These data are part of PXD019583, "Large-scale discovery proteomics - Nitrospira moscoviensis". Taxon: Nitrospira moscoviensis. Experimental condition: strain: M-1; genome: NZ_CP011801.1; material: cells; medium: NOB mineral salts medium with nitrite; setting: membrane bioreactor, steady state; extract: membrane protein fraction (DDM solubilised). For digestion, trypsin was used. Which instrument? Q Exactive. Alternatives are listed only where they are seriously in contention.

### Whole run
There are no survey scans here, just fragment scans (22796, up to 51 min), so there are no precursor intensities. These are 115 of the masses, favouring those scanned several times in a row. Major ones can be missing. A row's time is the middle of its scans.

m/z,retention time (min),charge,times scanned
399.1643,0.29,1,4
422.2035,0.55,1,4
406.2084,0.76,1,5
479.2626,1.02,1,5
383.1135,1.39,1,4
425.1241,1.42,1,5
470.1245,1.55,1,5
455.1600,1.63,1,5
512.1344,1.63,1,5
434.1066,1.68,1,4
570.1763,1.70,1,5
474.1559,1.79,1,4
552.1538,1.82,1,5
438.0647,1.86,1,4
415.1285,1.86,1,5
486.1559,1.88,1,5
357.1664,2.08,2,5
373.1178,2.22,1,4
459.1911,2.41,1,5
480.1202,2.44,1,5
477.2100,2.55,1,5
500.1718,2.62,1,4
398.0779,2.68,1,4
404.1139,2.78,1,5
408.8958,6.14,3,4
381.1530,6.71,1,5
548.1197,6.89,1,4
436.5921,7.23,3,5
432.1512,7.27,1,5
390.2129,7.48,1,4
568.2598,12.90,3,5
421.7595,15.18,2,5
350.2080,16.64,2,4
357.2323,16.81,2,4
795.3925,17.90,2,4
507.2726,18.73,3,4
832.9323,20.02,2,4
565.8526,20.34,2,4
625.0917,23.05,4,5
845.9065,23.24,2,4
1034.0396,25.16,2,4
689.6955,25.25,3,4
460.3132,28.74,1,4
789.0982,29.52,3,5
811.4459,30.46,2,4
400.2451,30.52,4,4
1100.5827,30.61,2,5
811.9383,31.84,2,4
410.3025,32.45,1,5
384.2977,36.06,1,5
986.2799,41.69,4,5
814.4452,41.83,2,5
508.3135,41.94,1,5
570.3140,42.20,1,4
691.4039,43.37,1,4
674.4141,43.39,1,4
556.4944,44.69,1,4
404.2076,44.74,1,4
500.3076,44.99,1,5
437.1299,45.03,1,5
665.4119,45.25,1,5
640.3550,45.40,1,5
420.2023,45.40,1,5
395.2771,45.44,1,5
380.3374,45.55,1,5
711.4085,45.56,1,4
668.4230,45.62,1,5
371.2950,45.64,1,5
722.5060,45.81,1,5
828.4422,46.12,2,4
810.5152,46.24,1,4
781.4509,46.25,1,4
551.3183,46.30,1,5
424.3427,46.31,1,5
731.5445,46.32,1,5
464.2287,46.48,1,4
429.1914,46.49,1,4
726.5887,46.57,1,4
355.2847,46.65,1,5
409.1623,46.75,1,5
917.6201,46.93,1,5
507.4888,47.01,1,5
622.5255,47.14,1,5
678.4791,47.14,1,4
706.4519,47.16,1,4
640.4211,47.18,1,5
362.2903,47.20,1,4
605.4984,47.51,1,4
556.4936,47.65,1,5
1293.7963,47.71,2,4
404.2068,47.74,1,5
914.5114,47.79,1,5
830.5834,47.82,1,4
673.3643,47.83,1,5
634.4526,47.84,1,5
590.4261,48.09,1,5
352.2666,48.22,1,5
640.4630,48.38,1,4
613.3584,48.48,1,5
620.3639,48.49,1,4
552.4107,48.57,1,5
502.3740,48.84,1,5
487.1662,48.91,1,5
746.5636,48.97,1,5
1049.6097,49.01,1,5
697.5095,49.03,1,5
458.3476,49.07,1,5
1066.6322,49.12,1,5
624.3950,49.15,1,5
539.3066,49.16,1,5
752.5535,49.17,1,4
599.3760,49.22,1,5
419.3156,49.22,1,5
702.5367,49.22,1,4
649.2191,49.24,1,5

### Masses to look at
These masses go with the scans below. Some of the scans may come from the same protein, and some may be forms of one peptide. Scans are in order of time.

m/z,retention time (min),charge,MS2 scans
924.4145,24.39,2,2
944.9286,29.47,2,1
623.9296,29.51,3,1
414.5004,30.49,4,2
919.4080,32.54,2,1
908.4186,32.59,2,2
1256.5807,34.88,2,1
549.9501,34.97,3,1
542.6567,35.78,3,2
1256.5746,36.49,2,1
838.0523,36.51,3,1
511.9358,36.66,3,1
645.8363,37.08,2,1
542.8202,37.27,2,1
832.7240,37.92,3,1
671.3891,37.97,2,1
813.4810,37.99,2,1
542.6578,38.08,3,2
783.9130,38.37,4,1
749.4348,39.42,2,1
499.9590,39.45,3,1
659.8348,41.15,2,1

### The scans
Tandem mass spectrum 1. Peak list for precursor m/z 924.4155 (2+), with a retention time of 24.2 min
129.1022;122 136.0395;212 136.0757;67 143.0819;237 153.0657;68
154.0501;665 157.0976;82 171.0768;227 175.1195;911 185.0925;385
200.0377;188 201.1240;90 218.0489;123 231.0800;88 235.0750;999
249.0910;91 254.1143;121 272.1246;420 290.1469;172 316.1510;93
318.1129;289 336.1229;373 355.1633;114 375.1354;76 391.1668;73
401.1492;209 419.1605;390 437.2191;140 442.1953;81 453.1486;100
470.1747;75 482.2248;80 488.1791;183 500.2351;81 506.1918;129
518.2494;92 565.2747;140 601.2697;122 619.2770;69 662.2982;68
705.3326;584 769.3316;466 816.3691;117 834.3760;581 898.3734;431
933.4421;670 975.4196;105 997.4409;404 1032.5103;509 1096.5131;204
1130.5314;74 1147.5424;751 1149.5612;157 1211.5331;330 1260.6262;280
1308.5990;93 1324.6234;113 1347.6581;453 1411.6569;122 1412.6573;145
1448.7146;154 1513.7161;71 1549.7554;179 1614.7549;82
Ranking:
  SM(ox)TTSLDVVEGM(ox)QFDR (0.99)
Ions assigned:
ion	m/z
b2-64	171.0768
y1	175.1195
b2	235.0750
b3-64	272.1246
y2	290.1469
SLD internal	316.1510
b3-18	318.1129
b3	336.1229
b4-18	419.1605
y3	437.2191
b5-18	506.1918
y4	565.2747
b6-18	619.2770
y6-64	705.3326
y6	769.3316
y7-64	834.3760
y7	898.3734
y8-64	933.4421
y8	997.4409
y9-64	1032.5103
y9	1096.5131
y10-64	1147.5424
y10	1211.5331
y11-64	1260.6262
y11	1324.6234
y12-64	1347.6581
y12	1411.6569
y12+i	1412.6573
y13-64	1448.7146
y14-64	1549.7554

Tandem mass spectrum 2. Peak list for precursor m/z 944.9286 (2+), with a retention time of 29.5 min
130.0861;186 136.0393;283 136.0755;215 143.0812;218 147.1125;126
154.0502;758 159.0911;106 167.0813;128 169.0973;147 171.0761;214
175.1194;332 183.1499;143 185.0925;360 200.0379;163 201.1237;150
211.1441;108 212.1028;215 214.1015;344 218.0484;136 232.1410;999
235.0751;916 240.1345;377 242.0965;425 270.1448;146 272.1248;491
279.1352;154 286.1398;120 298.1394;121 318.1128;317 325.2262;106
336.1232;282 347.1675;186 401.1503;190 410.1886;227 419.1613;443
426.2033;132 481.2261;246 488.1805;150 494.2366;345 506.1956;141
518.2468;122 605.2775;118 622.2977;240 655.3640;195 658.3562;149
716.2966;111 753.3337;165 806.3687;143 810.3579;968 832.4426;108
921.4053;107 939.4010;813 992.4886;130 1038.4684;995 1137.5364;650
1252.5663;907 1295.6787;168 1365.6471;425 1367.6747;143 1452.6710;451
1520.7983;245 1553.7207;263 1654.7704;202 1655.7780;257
Compared with scan 1, the neutral mass is about 41.03 Da heavier. The peaks in common include that scan's b2, b3 and y1. Moved by the same mass: that scan's y6 to 810.3579, y7 to 939.4010, y8 to 1038.4684, y9 to 1137.5364, y10 to 1252.5663.
Ranking:
  SM(ox)TTSLDVVEGMQFD(cam)R (0.70)
Ions assigned:
ion	m/z
b2-64	171.0761
y1	175.1194
SL internal	201.1237
b2	235.0751
b3-64	272.1248
VEG internal	286.1398
b3-18	318.1128
b3	336.1232
y2	347.1675
b4-18	419.1613
y3	494.2366
b5-18	506.1956
y4	622.2977
y5	753.3337
y6	810.3579
y7	939.4010
y8	1038.4684
y9	1137.5364
y10	1252.5663
y11	1365.6471
y12	1452.6710
y13	1553.7207
y14	1654.7704
y14+i	1655.7780

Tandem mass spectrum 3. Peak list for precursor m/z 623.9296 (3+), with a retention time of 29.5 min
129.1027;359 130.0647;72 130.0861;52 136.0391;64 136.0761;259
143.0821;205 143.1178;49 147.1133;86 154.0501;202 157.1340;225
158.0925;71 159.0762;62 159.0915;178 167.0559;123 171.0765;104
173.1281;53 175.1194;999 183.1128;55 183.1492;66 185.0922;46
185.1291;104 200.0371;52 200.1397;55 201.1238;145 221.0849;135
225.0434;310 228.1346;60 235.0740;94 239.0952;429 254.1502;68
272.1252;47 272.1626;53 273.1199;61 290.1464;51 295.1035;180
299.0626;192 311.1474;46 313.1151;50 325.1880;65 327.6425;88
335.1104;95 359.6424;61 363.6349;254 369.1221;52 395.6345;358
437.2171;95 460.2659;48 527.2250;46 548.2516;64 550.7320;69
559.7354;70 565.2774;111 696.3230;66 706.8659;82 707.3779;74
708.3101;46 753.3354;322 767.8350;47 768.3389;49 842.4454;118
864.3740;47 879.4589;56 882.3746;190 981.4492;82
Against scan 1, the neutral mass is about 21.95 Da heavier. The peaks in common include that scan's b2, y1, y2, y3 and y4.
Ranking:
  SM(ox)TTSLDVVEGMQFDR and a calcium ion in place of two protons (+37.947 Da), position not fixed by the fragments (0.90)
Ions assigned:
ion	m/z
y1-17	158.0925
b2-64	171.0765
y1	175.1194
b2	235.0740
b3-64	272.1252
y2-17	273.1199
y2	290.1464
y3	437.2171
y4-17	548.2516
y4	565.2774
y5	696.3230
y12-18^2	708.3101
y6	753.3354
y13^2	767.8350
y13^2+i	768.3389
y7-18	864.3740
y7	882.3746
y8	981.4492

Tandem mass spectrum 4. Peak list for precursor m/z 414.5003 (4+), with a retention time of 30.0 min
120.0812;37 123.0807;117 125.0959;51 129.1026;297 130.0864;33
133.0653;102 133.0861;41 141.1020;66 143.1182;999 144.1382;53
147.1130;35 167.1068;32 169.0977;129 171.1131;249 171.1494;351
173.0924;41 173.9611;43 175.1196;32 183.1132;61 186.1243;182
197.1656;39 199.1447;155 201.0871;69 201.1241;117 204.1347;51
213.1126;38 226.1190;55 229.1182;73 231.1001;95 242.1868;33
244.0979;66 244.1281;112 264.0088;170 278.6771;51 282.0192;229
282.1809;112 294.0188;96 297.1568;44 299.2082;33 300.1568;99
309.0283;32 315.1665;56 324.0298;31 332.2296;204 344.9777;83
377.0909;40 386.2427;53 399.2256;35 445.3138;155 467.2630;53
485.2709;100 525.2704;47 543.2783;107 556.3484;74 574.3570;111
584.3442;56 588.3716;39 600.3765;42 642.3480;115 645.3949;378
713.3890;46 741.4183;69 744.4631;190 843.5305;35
Ranking:
  GIDKAVEVVVAELK(cam)K (0.70)
Ions assigned:
ion	m/z
y1-18	129.1026
y1-17	130.0864
a2	143.1182
y1	147.1130
b2	171.1131
VV-28 internal	171.1494
AE-28 internal	173.0924
VV internal	199.1447
AE internal	201.0871
ID-28 internal	201.1241
ID internal	229.1182
DK internal	244.1281
y4-18^2	278.6771
LK(cam) internal	299.2082
AVE internal	300.1568
DKA internal	315.1665
y2	332.2296
AVEV internal	399.2256
y3	445.3138
b5-18	467.2630
b5	485.2709
y4-18	556.3484
y4	574.3570
b6	584.3442
y5	645.3949
b7	713.3890
y6	744.4631
y7	843.5305

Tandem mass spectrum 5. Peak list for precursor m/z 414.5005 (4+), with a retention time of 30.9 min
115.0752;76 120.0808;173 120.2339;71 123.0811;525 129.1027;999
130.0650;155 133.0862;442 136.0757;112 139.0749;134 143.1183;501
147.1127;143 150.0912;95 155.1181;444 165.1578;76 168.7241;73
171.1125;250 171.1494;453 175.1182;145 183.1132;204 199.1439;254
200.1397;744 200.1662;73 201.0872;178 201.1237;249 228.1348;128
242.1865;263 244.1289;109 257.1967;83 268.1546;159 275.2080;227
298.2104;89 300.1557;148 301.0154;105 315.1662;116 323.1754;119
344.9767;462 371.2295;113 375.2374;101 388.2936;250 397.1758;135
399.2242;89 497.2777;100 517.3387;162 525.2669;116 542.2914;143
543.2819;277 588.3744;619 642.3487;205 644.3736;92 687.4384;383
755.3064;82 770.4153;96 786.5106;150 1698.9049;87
Ranking:
  (cam)-GIDKAVEVVVAELKK (0.40)
  GIDK(cam)AVEVVVAELKK (0.20)
  GID(cam)KAVEVVVAELKK (0.05)
Ions assigned (first sequence):
ion	m/z
y1-18	129.1027
y1	147.1127
a2	200.1397
b2	228.1348
y2-18	257.1967
y2	275.2080
AVE internal	300.1557
a3	315.1662
ELK internal	371.2295
y3	388.2936
AVEV internal	399.2242
y4	517.3387
b5-17	525.2669
b5	542.2914
y5	588.3744
y6	687.4384
b7	770.4153
y7	786.5106

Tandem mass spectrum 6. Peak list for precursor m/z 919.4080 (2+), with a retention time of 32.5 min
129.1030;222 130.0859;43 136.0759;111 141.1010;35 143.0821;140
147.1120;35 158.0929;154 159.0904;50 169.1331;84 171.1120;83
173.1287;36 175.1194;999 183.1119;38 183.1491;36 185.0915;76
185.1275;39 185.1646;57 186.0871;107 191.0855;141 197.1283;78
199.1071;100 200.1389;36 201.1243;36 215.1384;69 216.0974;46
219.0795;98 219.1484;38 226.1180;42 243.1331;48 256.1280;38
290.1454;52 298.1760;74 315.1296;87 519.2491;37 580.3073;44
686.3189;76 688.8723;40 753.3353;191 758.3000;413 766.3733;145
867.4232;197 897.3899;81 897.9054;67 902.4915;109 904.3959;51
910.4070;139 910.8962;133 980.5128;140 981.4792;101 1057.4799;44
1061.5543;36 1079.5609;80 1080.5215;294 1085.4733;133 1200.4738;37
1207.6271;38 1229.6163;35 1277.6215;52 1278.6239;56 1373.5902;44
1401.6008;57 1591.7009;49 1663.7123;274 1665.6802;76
Ranking: no confident match

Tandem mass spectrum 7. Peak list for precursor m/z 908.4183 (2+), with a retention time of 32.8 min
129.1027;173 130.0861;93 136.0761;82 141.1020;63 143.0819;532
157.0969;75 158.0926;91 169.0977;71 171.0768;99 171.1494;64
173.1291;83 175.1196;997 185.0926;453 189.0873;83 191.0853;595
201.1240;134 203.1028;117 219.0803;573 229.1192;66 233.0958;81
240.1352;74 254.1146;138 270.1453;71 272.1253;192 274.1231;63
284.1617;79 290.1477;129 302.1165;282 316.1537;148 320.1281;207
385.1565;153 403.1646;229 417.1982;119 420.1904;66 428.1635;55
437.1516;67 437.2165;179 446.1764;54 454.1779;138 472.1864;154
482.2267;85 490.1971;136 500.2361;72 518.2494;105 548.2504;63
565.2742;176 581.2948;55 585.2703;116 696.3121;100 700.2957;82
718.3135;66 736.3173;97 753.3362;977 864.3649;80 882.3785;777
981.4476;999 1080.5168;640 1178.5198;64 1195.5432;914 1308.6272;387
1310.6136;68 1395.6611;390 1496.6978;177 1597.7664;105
Compared with scan 1, the neutral mass is about 31.99 Da lighter. Shared peaks include scan 1's y1, y2, y3 and y4.
Ranking:
  SMTTSLDVVEGMQFDR (0.99)
Ions assigned:
ion	m/z
y1-17	158.0926
TS-18 internal	171.0768
SL-28 internal	173.1291
y1	175.1196
TT-18 internal	185.0926
TS internal	189.0873
a2	191.0853
SL internal	201.1240
TT internal	203.1028
b2	219.0803
LD internal	229.1192
MT internal	233.0958
y2	290.1477
b3-18	302.1165
SLD internal	316.1537
b3	320.1281
b4-18	403.1646
TSLD internal	417.1982
y3-17	420.1904
y3	437.2165
y8-18^2	482.2267
b5-18	490.1971
y4-17	548.2504
y4	565.2742
y5	696.3121
b7-18	718.3135
b7	736.3173
y6	753.3362
y7-18	864.3649
y7	882.3785
y8	981.4476
y9	1080.5168
y10-17	1178.5198
y10	1195.5432
y11	1308.6272
y12	1395.6611
y13	1496.6978
y14	1597.7664

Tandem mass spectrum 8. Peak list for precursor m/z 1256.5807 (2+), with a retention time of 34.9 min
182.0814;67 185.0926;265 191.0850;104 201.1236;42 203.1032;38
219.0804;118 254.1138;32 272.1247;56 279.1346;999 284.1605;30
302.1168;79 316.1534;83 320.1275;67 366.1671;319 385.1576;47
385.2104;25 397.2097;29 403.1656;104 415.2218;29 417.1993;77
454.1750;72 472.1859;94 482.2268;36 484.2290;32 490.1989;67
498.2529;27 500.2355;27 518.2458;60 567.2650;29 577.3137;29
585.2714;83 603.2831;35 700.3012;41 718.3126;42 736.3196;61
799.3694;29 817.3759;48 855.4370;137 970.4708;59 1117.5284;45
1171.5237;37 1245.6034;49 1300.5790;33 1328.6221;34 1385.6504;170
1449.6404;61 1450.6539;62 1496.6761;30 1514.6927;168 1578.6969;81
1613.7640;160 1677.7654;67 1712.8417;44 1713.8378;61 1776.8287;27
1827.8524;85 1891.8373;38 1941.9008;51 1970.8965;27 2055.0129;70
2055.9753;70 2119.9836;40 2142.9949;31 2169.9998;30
Against scan 7, the neutral mass is about 696.32 Da heavier. The peaks in common include that scan's b2, b3 and b7. Moved by the same mass: that scan's y6 to 1449.6404 (y12 here), y7 to 1578.6969 (y13 here), y8 to 1677.7654 (y14 here), y9 to 1776.8287 (y15 here), y10 to 1891.8373 (y16 here).
Ranking:
  SMTTSLDVVEGM(ox)QFDRGYISPY (0.99)
Ions assigned:
ion	m/z
y1	182.0814
SP internal	185.0926
a2	191.0850
SL internal	201.1236
TT internal	203.1032
b2	219.0804
y2	279.1346
b3-18	302.1168
SLD internal	316.1534
b3	320.1275
y3	366.1671
VVEG internal	385.2104
b4-18	403.1656
SLDV internal	415.2218
TSLD internal	417.1993
b5-18	490.1989
b6-18	603.2831
b7-18	718.3126
b7	736.3196
b8-18	817.3759
y7	855.4370
y8	970.4708
y9	1117.5284
y10	1245.6034
y11-64	1328.6221
y12-64	1385.6504
y12	1449.6404
y12+i	1450.6539
y13-64	1514.6927
y13	1578.6969
y14-64	1613.7640
y14	1677.7654
y15-64	1712.8417
y15-64+i	1713.8378
y15	1776.8287
y16-64	1827.8524
y16	1891.8373

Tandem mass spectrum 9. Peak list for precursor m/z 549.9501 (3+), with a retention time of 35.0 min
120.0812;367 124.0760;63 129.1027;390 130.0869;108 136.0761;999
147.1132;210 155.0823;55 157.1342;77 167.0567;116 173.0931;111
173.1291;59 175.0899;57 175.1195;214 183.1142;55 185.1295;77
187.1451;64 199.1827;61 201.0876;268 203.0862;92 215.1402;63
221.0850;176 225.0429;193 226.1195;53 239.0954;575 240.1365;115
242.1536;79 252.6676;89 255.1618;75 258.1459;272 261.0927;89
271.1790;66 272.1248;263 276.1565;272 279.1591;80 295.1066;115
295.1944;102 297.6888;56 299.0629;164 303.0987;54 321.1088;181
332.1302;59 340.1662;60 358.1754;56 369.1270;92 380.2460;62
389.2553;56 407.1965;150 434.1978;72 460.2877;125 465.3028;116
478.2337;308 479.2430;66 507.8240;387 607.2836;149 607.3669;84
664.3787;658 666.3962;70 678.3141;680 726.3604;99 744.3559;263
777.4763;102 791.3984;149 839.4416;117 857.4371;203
Ranking:
  NDKTIGDLIAEAMEK (0.99)
Ions assigned:
ion	m/z
y1-18	129.1027
y1-17	130.0869
y1	147.1132
y2-18	258.1459
AEA internal	272.1248
y2	276.1565
EAM internal	332.1302
b3-18	340.1662
b3	358.1754
y3	407.1965
y4	478.2337
y6	678.3141
b7	744.3559
y7	791.3984
b8	857.4371

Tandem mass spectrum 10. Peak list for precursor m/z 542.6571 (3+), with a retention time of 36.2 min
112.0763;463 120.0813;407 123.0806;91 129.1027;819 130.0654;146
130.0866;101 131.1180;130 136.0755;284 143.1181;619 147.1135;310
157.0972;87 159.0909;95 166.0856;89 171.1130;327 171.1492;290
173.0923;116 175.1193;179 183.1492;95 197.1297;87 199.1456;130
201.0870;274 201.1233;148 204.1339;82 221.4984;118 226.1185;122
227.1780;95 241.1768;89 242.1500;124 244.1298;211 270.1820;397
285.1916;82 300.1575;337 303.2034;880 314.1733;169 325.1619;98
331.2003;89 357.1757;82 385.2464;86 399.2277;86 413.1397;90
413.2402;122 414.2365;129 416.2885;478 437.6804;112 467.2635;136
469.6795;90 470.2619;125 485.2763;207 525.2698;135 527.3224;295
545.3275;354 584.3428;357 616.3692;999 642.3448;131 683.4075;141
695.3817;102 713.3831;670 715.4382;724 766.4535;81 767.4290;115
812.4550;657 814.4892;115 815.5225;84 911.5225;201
Ranking:
  GIDKAVEVVVAELK(fo)K (0.90)
Ions assigned:
ion	m/z
y1-18	129.1027
y1-17	130.0866
a2	143.1181
y1	147.1135
b2	171.1130
VV-28 internal	171.1492
AE-28 internal	173.0923
VV internal	199.1456
AE internal	201.0870
DK internal	244.1298
LK(fo) internal	270.1820
y2-18	285.1916
AVE internal	300.1575
y2	303.2034
AEL internal	314.1733
ELK(fo) internal	399.2277
VAEL internal	413.2402
b4	414.2365
y3	416.2885
b5-18	467.2635
AELK(fo) internal	470.2619
b5	485.2763
y4-18	527.3224
y4	545.3275
b6	584.3428
y5	616.3692
b7-18	695.3817
b7	713.3831
y6	715.4382
b8	812.4550
b9	911.5225

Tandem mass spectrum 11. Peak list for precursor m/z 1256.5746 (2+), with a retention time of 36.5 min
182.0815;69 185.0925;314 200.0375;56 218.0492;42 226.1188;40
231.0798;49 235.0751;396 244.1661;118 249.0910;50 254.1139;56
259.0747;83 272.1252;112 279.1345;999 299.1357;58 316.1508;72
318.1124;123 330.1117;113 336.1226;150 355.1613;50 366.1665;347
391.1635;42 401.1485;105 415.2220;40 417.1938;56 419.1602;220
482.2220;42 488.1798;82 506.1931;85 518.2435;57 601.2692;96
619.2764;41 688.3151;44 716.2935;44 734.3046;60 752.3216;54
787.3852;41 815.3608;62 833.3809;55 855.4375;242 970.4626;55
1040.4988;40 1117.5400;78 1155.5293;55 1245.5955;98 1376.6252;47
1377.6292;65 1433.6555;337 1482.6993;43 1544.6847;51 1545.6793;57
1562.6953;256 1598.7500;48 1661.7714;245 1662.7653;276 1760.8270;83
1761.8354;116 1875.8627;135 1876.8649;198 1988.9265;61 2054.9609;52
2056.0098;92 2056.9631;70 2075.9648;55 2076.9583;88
Same precursor as scan 8, but 2 min later. A modification may sit on another residue here, which would move the fragments between the two sites. Shared peaks include that scan's y1, y2, y3, y7, y8, y9 and y10.
Ranking:
  SM(ox)TTSLDVVEGMQFDRGYISPY (0.99)
Ions assigned:
ion	m/z
y1	182.0815
SP internal	185.0925
M(ox)T-18 internal	231.0798
b2	235.0751
M(ox)T internal	249.0910
b3-64	272.1252
y2	279.1345
SLD internal	316.1508
b3-18	318.1124
b3	336.1226
y3	366.1665
QFD internal	391.1635
SLDV internal	415.2220
b4-18	419.1602
b5-18	506.1931
b6-18	619.2764
b7-64	688.3151
b7-18	734.3046
b7	752.3216
b8-64	787.3852
b8-18	833.3809
y7	855.4375
y8	970.4626
y9	1117.5400
y10	1245.5955
y11	1376.6252
y11+i	1377.6292
y12	1433.6555
y13-18	1544.6847
y13-17	1545.6793
y13	1562.6953
y14	1661.7714
y14+i	1662.7653
y15	1760.8270
y15+i	1761.8354
y16	1875.8627
y16+i	1876.8649
y17	1988.9265
y18	2075.9648
y18+i	2076.9583

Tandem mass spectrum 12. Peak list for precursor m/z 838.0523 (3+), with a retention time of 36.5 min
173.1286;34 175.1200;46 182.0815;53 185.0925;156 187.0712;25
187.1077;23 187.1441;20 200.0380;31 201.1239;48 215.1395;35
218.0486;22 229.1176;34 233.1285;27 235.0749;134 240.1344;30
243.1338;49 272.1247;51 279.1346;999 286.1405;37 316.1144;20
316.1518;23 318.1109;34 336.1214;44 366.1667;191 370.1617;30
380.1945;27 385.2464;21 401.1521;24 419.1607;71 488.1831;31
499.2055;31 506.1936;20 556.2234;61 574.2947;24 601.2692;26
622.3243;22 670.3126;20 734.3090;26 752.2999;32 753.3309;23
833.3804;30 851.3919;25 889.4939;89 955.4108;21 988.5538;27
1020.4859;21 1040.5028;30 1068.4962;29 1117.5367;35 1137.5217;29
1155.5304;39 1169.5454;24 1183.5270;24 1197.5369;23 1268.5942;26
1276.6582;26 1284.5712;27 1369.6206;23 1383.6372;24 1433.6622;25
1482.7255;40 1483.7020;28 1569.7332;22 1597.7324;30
Same neutral mass as scan 11, at another charge and at about the same time. Shared peaks include that scan's b2, b3, y1, y2, y3, y9 and y12.
Ranking:
  SM(ox)TTSLDVVEGMQFDRGYISPY (0.90)
Ions assigned:
ion	m/z
SL-28 internal	173.1286
y1	182.0815
SP internal	185.0925
EG internal	187.0712
SL internal	201.1239
LD internal	229.1176
b2	235.0749
b3-64	272.1247
y2	279.1346
VEG internal	286.1405
SLD internal	316.1518
b3-18	318.1109
b3	336.1214
y3	366.1667
b4-18	419.1607
b5-18	506.1936
b7-18	734.3090
b8-18	833.3804
b8	851.3919
y9	1117.5367
y12	1433.6622

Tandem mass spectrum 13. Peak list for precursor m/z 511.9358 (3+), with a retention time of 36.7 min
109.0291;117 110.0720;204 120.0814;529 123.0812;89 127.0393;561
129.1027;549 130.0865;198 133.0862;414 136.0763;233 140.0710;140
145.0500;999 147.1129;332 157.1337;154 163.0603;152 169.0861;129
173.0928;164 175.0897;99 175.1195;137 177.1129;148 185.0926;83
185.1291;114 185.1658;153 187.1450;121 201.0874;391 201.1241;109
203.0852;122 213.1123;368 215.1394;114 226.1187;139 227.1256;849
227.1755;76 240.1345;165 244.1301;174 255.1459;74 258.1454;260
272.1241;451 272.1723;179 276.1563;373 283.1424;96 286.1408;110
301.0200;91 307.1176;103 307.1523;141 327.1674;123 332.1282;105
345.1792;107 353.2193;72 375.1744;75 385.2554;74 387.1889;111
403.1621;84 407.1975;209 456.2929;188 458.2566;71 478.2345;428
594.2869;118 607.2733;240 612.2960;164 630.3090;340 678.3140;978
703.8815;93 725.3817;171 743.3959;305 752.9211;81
Against scan 9, this peptide measures about 114.04 Da lighter. Recurring here: scan 9's y1, y2, y3, y4 and y6. Shifted by that mass: that scan's b3 to 244.1301 (b2 here), b7 to 630.3090 (b6 here), b8 to 743.3959 (b7 here).
Ranking:
  DKTIGDLIAEAMEK (0.99)
Ions assigned:
ion	m/z
y1-18	129.1027
y1-17	130.0865
y1	147.1129
b3^2	173.0928
b2-18	226.1187
b2	244.1301
b5^2	258.1454
AEA internal	272.1241
y2	276.1563
IGD internal	286.1408
b3-18	327.1674
EAM internal	332.1282
b3	345.1792
TIGD internal	387.1889
y3	407.1975
y4	478.2345
y5	607.2733
b6-18	612.2960
b6	630.3090
y6	678.3140
b7-18	725.3817
b7	743.3959

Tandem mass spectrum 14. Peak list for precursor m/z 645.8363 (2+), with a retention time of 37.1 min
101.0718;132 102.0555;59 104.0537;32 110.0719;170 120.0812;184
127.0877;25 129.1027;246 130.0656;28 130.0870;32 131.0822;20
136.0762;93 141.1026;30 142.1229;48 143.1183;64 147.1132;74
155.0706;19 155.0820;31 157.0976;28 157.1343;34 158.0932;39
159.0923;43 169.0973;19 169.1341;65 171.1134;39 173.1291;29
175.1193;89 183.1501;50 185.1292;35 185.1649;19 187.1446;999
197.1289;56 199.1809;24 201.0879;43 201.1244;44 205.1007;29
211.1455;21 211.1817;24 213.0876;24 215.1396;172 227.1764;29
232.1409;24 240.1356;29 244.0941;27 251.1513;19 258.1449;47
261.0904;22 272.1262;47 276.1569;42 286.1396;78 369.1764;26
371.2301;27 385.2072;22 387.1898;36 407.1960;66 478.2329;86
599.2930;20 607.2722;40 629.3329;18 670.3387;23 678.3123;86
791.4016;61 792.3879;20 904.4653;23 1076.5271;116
Relative to scan 13, the neutral mass is about 243.13 Da lighter. Recurring here: that scan's y1, y2, y3, y4, y5 and y6. Shifted by that mass: scan 13's b6 to 387.1898 (b4 here).
Ranking:
  TIGDLIAEAMEK (0.99)
Ions assigned:
ion	m/z
E immonium	102.0555
M immonium	104.0537
y1-18	129.1027
y1-17	130.0870
IG-28 internal	143.1183
y1	147.1132
IA-28 internal	157.1343
IG internal	171.1134
IA internal	185.1292
a2	187.1446
b2-18	197.1289
LI-28 internal	199.1809
AE internal	201.0879
b2	215.1396
LI internal	227.1764
y2-18	258.1449
ME internal	261.0904
AEA internal	272.1262
y2	276.1569
IGD internal	286.1396
b4-18	369.1764
IAEA internal	385.2072
b4	387.1898
y3	407.1960
y4	478.2329
y5	607.2722
y6	678.3123
y7	791.4016
y10	1076.5271

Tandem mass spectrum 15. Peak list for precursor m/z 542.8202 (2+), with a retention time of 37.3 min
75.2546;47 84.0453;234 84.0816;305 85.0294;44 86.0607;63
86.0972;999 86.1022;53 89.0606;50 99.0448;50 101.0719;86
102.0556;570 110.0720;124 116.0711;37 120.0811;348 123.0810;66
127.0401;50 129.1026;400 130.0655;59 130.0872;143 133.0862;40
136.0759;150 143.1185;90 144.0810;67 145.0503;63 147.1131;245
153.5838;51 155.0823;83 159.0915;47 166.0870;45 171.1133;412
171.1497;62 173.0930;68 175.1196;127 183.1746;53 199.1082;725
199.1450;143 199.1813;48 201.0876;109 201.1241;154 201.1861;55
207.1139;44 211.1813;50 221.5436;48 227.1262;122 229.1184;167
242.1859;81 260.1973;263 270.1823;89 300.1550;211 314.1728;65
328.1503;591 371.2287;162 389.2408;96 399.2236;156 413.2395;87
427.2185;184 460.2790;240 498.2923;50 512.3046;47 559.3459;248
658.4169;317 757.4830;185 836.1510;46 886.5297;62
Ranking:
  (fo)-AVEVVVAELK (0.90)
Ions assigned:
ion	m/z
E-18 immonium	84.0453
K-17 immonium	84.0816
L/I immonium	86.0972
E immonium	102.0556
y1-18	129.1026
y1-17	130.0872
y1	147.1131
a2	171.1133
VV-28 internal	171.1497
AE-28 internal	173.0930
b2	199.1082
VV internal	199.1450
AE internal	201.0876
VE-28 internal	201.1241
VE internal	229.1184
y2-18	242.1859
y2	260.1973
VVA internal	270.1823
a3	300.1550
AEL internal	314.1728
b3	328.1503
y3-18	371.2287
y3	389.2408
a4	399.2236
VAEL internal	413.2395
b4	427.2185
y4	460.2790
y5	559.3459
y6	658.4169
y7	757.4830
y8	886.5297

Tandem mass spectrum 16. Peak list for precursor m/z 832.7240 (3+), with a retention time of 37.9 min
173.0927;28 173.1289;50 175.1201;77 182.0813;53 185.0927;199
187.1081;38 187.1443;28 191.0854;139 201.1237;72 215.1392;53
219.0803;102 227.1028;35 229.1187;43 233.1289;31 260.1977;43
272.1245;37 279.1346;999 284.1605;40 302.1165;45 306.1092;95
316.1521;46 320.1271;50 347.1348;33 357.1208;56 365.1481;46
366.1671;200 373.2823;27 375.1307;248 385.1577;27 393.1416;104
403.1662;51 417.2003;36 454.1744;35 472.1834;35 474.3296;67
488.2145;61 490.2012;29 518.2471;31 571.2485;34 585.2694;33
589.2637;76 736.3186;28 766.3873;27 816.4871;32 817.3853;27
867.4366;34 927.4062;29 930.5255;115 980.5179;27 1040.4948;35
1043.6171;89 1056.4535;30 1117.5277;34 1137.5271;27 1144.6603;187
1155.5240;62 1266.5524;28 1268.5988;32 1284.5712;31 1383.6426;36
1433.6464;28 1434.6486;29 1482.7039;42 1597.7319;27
Relative to scan 11, this peptide measures about 15.98 Da lighter. Recurring here: scan 11's y1, y2, y3, y9 and y12.
Ranking:
  SMTTSLDVVEGMQFDRGYISPY (0.90)
Ions assigned:
ion	m/z
y1	182.0813
a2	191.0854
b2	219.0803
y2	279.1346
b3-18	302.1165
SLD internal	316.1521
b3	320.1271
y3	366.1671
b4-18	403.1662
TSLD internal	417.2003
b5-18	490.2012
b7	736.3186
b8-18	817.3853
y9	1117.5277
y12	1433.6464
y12+i	1434.6486

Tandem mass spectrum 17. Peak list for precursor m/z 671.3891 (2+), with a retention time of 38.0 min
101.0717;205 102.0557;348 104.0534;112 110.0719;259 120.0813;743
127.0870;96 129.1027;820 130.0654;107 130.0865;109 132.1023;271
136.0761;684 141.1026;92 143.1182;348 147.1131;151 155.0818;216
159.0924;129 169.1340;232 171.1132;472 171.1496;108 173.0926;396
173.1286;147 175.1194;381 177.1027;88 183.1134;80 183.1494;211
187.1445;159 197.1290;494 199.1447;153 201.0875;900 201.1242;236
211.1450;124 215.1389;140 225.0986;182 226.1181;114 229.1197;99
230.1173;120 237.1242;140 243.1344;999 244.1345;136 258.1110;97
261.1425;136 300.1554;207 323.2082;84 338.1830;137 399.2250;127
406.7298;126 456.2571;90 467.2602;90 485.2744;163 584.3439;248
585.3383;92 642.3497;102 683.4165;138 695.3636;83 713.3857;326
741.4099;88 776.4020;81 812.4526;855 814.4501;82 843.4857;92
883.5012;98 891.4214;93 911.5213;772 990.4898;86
Compared with scan 10, the neutral mass is about 284.19 Da lighter. Recurring here: that scan's b2, b5, b6, b7, b8 and b9. Shifted by that mass: that scan's y3 to 132.1023 (y1 here), y4 to 261.1425 (y2 here).
Ranking:
  GIDKAVEVVVAEL (0.99)
Ions assigned:
ion	m/z
E immonium	102.0557
y1	132.1023
a2	143.1182
b2	171.1132
y2-18	243.1344
y2	261.1425
AVE internal	300.1554
AVEV internal	399.2250
b8^2	406.7298
b5-18	467.2602
b5	485.2744
b6	584.3439
b7	713.3857
b8	812.4526
b9	911.5213

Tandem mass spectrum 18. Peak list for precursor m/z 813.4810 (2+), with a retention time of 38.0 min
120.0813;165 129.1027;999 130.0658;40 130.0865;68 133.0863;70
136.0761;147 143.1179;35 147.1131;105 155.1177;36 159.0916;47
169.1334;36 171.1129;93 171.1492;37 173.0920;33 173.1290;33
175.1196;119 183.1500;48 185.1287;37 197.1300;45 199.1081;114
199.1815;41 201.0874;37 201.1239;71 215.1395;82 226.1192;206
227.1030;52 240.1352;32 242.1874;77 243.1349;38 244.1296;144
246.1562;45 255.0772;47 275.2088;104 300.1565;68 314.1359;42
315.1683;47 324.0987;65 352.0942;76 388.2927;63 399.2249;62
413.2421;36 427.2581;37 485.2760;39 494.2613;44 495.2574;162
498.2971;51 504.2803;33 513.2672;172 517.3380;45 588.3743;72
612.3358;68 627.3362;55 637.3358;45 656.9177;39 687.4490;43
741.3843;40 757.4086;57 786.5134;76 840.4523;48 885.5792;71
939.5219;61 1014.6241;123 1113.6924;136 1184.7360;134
Ranking:
  (fo)-GIDKAVEVVVAELKK (0.85)
Ions assigned:
ion	m/z
y1-18	129.1027
y1-17	130.0865
y1	147.1131
a2	171.1129
b2	199.1081
y2	275.2088
AVE internal	300.1565
b3	314.1359
DKA internal	315.1683
y3	388.2927
AVEV internal	399.2249
VAEL internal	413.2421
VEVV internal	427.2581
a5	485.2760
b5-18	495.2574
b5	513.2672
y4	517.3380
y5	588.3743
b6	612.3358
y12^2	656.9177
y6	687.4490
b7	741.3843
y7	786.5134
b8	840.4523
y8	885.5792
b9	939.5219
y9	1014.6241
y10	1113.6924
y11	1184.7360

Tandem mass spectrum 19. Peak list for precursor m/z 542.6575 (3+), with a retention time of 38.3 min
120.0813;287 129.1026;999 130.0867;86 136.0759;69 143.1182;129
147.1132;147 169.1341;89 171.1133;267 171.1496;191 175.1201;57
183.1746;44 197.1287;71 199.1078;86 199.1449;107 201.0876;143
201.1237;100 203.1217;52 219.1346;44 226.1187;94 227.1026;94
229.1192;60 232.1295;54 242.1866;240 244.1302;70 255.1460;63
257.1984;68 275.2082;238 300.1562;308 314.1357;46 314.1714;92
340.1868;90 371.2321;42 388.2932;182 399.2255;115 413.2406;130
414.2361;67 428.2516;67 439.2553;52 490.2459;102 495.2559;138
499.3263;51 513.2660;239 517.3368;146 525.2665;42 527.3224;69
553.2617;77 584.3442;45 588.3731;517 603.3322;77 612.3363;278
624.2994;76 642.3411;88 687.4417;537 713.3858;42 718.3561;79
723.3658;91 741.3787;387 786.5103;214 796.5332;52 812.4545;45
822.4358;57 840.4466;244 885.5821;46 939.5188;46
Same neutral mass as scan 18, in a different charge state and at about the same time. Recurring here: scan 18's y1, y2, y3, y4, y5, y6, y7 and y8.
Ranking:
  (fo)-GIDKAVEVVVAELKK (0.85)
Ions assigned:
ion	m/z
y1-18	129.1026
y1-17	130.0867
y1	147.1132
a2	171.1133
VV-28 internal	171.1496
b2	199.1078
VV internal	199.1449
AE internal	201.0876
ID-28 internal	201.1237
ID internal	229.1192
LK internal	242.1866
DK internal	244.1302
y2-18	257.1984
y2	275.2082
AVE internal	300.1562
b3	314.1357
AEL internal	314.1714
ELK internal	371.2321
y3	388.2932
AVEV internal	399.2255
VAEL internal	413.2406
DKAV internal	414.2361
IDKA internal	428.2516
b5-18	495.2559
y4-18	499.3263
b5	513.2660
y4	517.3368
a6	584.3442
y5	588.3731
b6	612.3363
y6	687.4417
a7	713.3858
b7-18	723.3658
b7	741.3787
y7	786.5103
a8	812.4545
b8-18	822.4358
b8	840.4466
y8	885.5821
b9	939.5188

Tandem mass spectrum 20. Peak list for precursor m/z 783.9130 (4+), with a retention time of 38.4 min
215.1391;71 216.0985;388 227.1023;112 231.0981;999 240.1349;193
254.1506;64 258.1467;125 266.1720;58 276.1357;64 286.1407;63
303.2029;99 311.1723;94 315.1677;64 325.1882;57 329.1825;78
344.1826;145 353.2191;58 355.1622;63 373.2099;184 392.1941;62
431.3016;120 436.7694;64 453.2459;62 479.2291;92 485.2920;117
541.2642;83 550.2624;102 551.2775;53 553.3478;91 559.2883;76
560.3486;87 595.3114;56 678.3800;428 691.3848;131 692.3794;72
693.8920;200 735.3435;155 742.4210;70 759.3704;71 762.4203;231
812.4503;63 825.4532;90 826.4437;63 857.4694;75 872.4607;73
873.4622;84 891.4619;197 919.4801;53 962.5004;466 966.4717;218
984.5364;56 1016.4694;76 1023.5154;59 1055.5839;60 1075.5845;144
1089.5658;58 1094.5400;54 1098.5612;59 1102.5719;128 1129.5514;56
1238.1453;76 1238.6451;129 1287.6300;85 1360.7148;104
Ranking:
  TEISQVGTISANNDKTIGDLIAEAMEKVGK (0.90)
Ions assigned:
ion	m/z
b2	231.0981
VGT-18 internal	240.1349
VGT internal	258.1467
IGD internal	286.1407
y3	303.2029
ISQ-18 internal	311.1723
SQV internal	315.1677
ISQ internal	329.1825
b3	344.1826
TISA internal	373.2099
y4	431.3016
b5-18	541.2642
y5	560.3486
y6	691.3848
y7	762.4203
y8-18	873.4622
y8	891.4619
y9	962.5004
y10	1075.5845
y21^2	1102.5719
y24^2	1238.1453
y24^2+i	1238.6451
y13	1360.7148

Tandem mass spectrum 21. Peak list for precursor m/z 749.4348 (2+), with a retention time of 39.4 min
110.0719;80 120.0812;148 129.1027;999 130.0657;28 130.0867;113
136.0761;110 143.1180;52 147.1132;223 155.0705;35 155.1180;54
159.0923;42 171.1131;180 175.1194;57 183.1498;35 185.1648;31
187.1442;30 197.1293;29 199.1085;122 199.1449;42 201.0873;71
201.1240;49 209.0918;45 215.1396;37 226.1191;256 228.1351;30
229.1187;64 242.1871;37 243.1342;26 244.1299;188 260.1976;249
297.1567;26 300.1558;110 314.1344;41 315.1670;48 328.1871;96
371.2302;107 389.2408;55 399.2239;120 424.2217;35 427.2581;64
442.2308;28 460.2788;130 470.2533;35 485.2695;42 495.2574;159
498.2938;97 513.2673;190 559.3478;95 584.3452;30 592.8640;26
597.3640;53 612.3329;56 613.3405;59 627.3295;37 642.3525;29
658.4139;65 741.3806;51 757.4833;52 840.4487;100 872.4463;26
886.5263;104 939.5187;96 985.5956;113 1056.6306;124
Against scan 18, the neutral mass is about 128.09 Da lighter. The peaks in common include scan 18's b2, b3, b5, b6, b7, b8, b9 and y1. Shifted by that mass: scan 18's y3 to 260.1976 (y2 here), y4 to 389.2408 (y3 here), y5 to 460.2788 (y4 here), y6 to 559.3478 (y5 here), y7 to 658.4139 (y6 here).
Ranking:
  (fo)-GIDKAVEVVVAELK (0.85)
Ions assigned:
ion	m/z
y1-18	129.1027
y1-17	130.0867
y1	147.1132
a2	171.1131
b2	199.1085
VV internal	199.1449
AE internal	201.0873
ID-28 internal	201.1240
EL-28 internal	215.1396
ID internal	229.1187
y2-18	242.1871
EL internal	243.1342
DK internal	244.1299
y2	260.1976
AVE internal	300.1558
b3	314.1344
DKA internal	315.1670
VEV internal	328.1871
y3-18	371.2302
y3	389.2408
AVEV internal	399.2239
b4-18	424.2217
VEVV internal	427.2581
b4	442.2308
y4	460.2788
a5	485.2695
b5-18	495.2574
b5	513.2673
y5	559.3478
a6	584.3452
y11^2	592.8640
b6	612.3329
y6	658.4139
b7	741.3806
y7	757.4833
b8	840.4487
y8	886.5263
b9	939.5187
y9	985.5956
y10	1056.6306

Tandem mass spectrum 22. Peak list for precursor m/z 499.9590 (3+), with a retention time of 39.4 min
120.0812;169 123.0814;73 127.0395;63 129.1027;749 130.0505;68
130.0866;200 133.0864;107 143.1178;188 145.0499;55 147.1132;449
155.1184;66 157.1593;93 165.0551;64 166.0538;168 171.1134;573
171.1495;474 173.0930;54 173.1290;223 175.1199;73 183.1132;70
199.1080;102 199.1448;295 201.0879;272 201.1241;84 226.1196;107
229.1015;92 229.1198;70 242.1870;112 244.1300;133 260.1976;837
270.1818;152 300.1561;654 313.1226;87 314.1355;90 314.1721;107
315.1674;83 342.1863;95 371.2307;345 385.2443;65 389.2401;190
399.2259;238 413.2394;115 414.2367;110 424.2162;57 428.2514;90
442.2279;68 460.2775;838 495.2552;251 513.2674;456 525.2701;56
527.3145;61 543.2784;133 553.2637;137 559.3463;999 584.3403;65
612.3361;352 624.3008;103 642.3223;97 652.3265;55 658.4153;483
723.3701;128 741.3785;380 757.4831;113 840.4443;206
The same neutral mass as scan 21, at another charge and at about the same time. Shared peaks include scan 21's b8, y1, y2, y3, y4, y5, y6 and y7.
Ranking:
  (fo)-GIDKAVEVVVAELK (0.90)
Ions assigned:
ion	m/z
y1-18	129.1027
y1-17	130.0866
y1	147.1132
a2	171.1134
VV-28 internal	171.1495
AE-28 internal	173.0930
b2	199.1080
VV internal	199.1448
AE internal	201.0879
ID-28 internal	201.1241
ID internal	229.1198
y2-18	242.1870
DK internal	244.1300
y2	260.1976
VVA internal	270.1818
AVE internal	300.1561
b3	314.1355
AEL internal	314.1721
DKA internal	315.1674
y3-18	371.2307
y3	389.2401
AVEV internal	399.2259
VAEL internal	413.2394
a4	414.2367
b4-18	424.2162
IDKA internal	428.2514
b4	442.2279
y4	460.2775
b5-18	495.2552
b5	513.2674
y5	559.3463
a6	584.3403
b6	612.3361
y6	658.4153
b7-18	723.3701
b7	741.3785
y7	757.4831
b8	840.4443

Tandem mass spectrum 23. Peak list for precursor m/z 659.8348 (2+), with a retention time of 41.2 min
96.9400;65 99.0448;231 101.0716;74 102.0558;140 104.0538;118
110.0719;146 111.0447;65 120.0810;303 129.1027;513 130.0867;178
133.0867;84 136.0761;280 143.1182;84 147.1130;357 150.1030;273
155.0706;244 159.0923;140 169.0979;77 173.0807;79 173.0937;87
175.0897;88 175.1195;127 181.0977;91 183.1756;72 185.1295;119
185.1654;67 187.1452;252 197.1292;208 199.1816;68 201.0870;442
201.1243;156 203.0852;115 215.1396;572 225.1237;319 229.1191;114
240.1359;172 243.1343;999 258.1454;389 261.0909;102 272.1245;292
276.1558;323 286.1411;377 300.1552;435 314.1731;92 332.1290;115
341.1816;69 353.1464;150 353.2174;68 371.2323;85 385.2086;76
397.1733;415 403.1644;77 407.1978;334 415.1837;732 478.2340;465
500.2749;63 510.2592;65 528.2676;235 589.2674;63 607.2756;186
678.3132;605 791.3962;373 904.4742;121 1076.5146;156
Against scan 14, this peptide measures about 28.00 Da heavier. Recurring here: scan 14's y1, y2, y3, y4, y5, y6 and y7. Shifted by that mass: that scan's b2 to 243.1343, b4 to 415.1837.
Ranking:
  (fo)-TIGDLIAEAMEK (0.85)
Ions assigned:
ion	m/z
a1	102.0558
M immonium	104.0538
y1-18	129.1027
y1-17	130.0867
y1	147.1130
AE-28 internal	173.0937
AM-28 internal	175.0897
IA internal	185.1295
AE internal	201.0870
DL-28 internal	201.1243
AM internal	203.0852
a2	215.1396
b2-18	225.1237
DL internal	229.1191
b2	243.1343
y2-18	258.1454
ME internal	261.0909
AEA internal	272.1245
y2	276.1558
IGD internal	286.1411
b3	300.1552
IAE internal	314.1731
EAM internal	332.1290
IAEA internal	385.2086
b4-18	397.1733
AEAM internal	403.1644
y3	407.1978
b4	415.1837
y4	478.2340
a5	500.2749
y9^2	510.2592
b5	528.2676
y5-18	589.2674
y5	607.2756
y6	678.3132
y7	791.3962
y8	904.4742

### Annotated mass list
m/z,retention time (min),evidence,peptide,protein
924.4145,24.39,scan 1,SM(ox)TTSLDVVEGM(ox)QFDR,groEL
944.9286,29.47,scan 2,SM(ox)TTSLDVVEGMQFD(cam)R (uncertain),"groEL, if the peptide is right"
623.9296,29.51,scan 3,"SM(ox)TTSLDVVEGMQFDR plus a calcium ion in place of two protons (+37.947 Da), site not determined",groEL
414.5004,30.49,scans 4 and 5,GIDKAVEVVVAELK(cam)K (uncertain),"groEL, if the peptide is right"
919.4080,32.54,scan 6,unknown,-
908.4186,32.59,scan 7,SMTTSLDVVEGMQFDR,groEL
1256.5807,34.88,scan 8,SMTTSLDVVEGM(ox)QFDRGYISPY,groEL
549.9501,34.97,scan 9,NDKTIGDLIAEAMEK,groEL
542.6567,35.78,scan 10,GIDKAVEVVVAELK(fo)K,groEL
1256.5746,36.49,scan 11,SM(ox)TTSLDVVEGMQFDRGYISPY,groEL
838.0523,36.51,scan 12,SM(ox)TTSLDVVEGMQFDRGYISPY,groEL
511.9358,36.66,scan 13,DKTIGDLIAEAMEK,groEL
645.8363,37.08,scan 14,TIGDLIAEAMEK,groEL
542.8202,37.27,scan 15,(fo)-AVEVVVAELK,groEL
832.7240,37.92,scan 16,SMTTSLDVVEGMQFDRGYISPY,groEL
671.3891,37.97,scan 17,GIDKAVEVVVAEL,groEL
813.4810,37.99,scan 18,(fo)-GIDKAVEVVVAELKK,groEL
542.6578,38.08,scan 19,(fo)-GIDKAVEVVVAELKK,groEL
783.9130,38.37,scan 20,TEISQVGTISANNDKTIGDLIAEAMEKVGK,groEL
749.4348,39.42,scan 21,(fo)-GIDKAVEVVVAELK,groEL
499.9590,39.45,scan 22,(fo)-GIDKAVEVVVAELK,groEL
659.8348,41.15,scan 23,(fo)-TIGDLIAEAMEK,groEL

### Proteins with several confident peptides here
- Scans 1, 3, 7, 8, 9, 10, 11, 12, 13, 14, 15, 16, 17, 18, 19, 20, 21, 22 and 23: 10 peptides of Chaperonin GroEL (groEL, A0A0K2G9S5). These scans cover residues 118-132, 141-170 and 181-202 of its 545 residues. Scans 2, 4 and 5 may belong here too.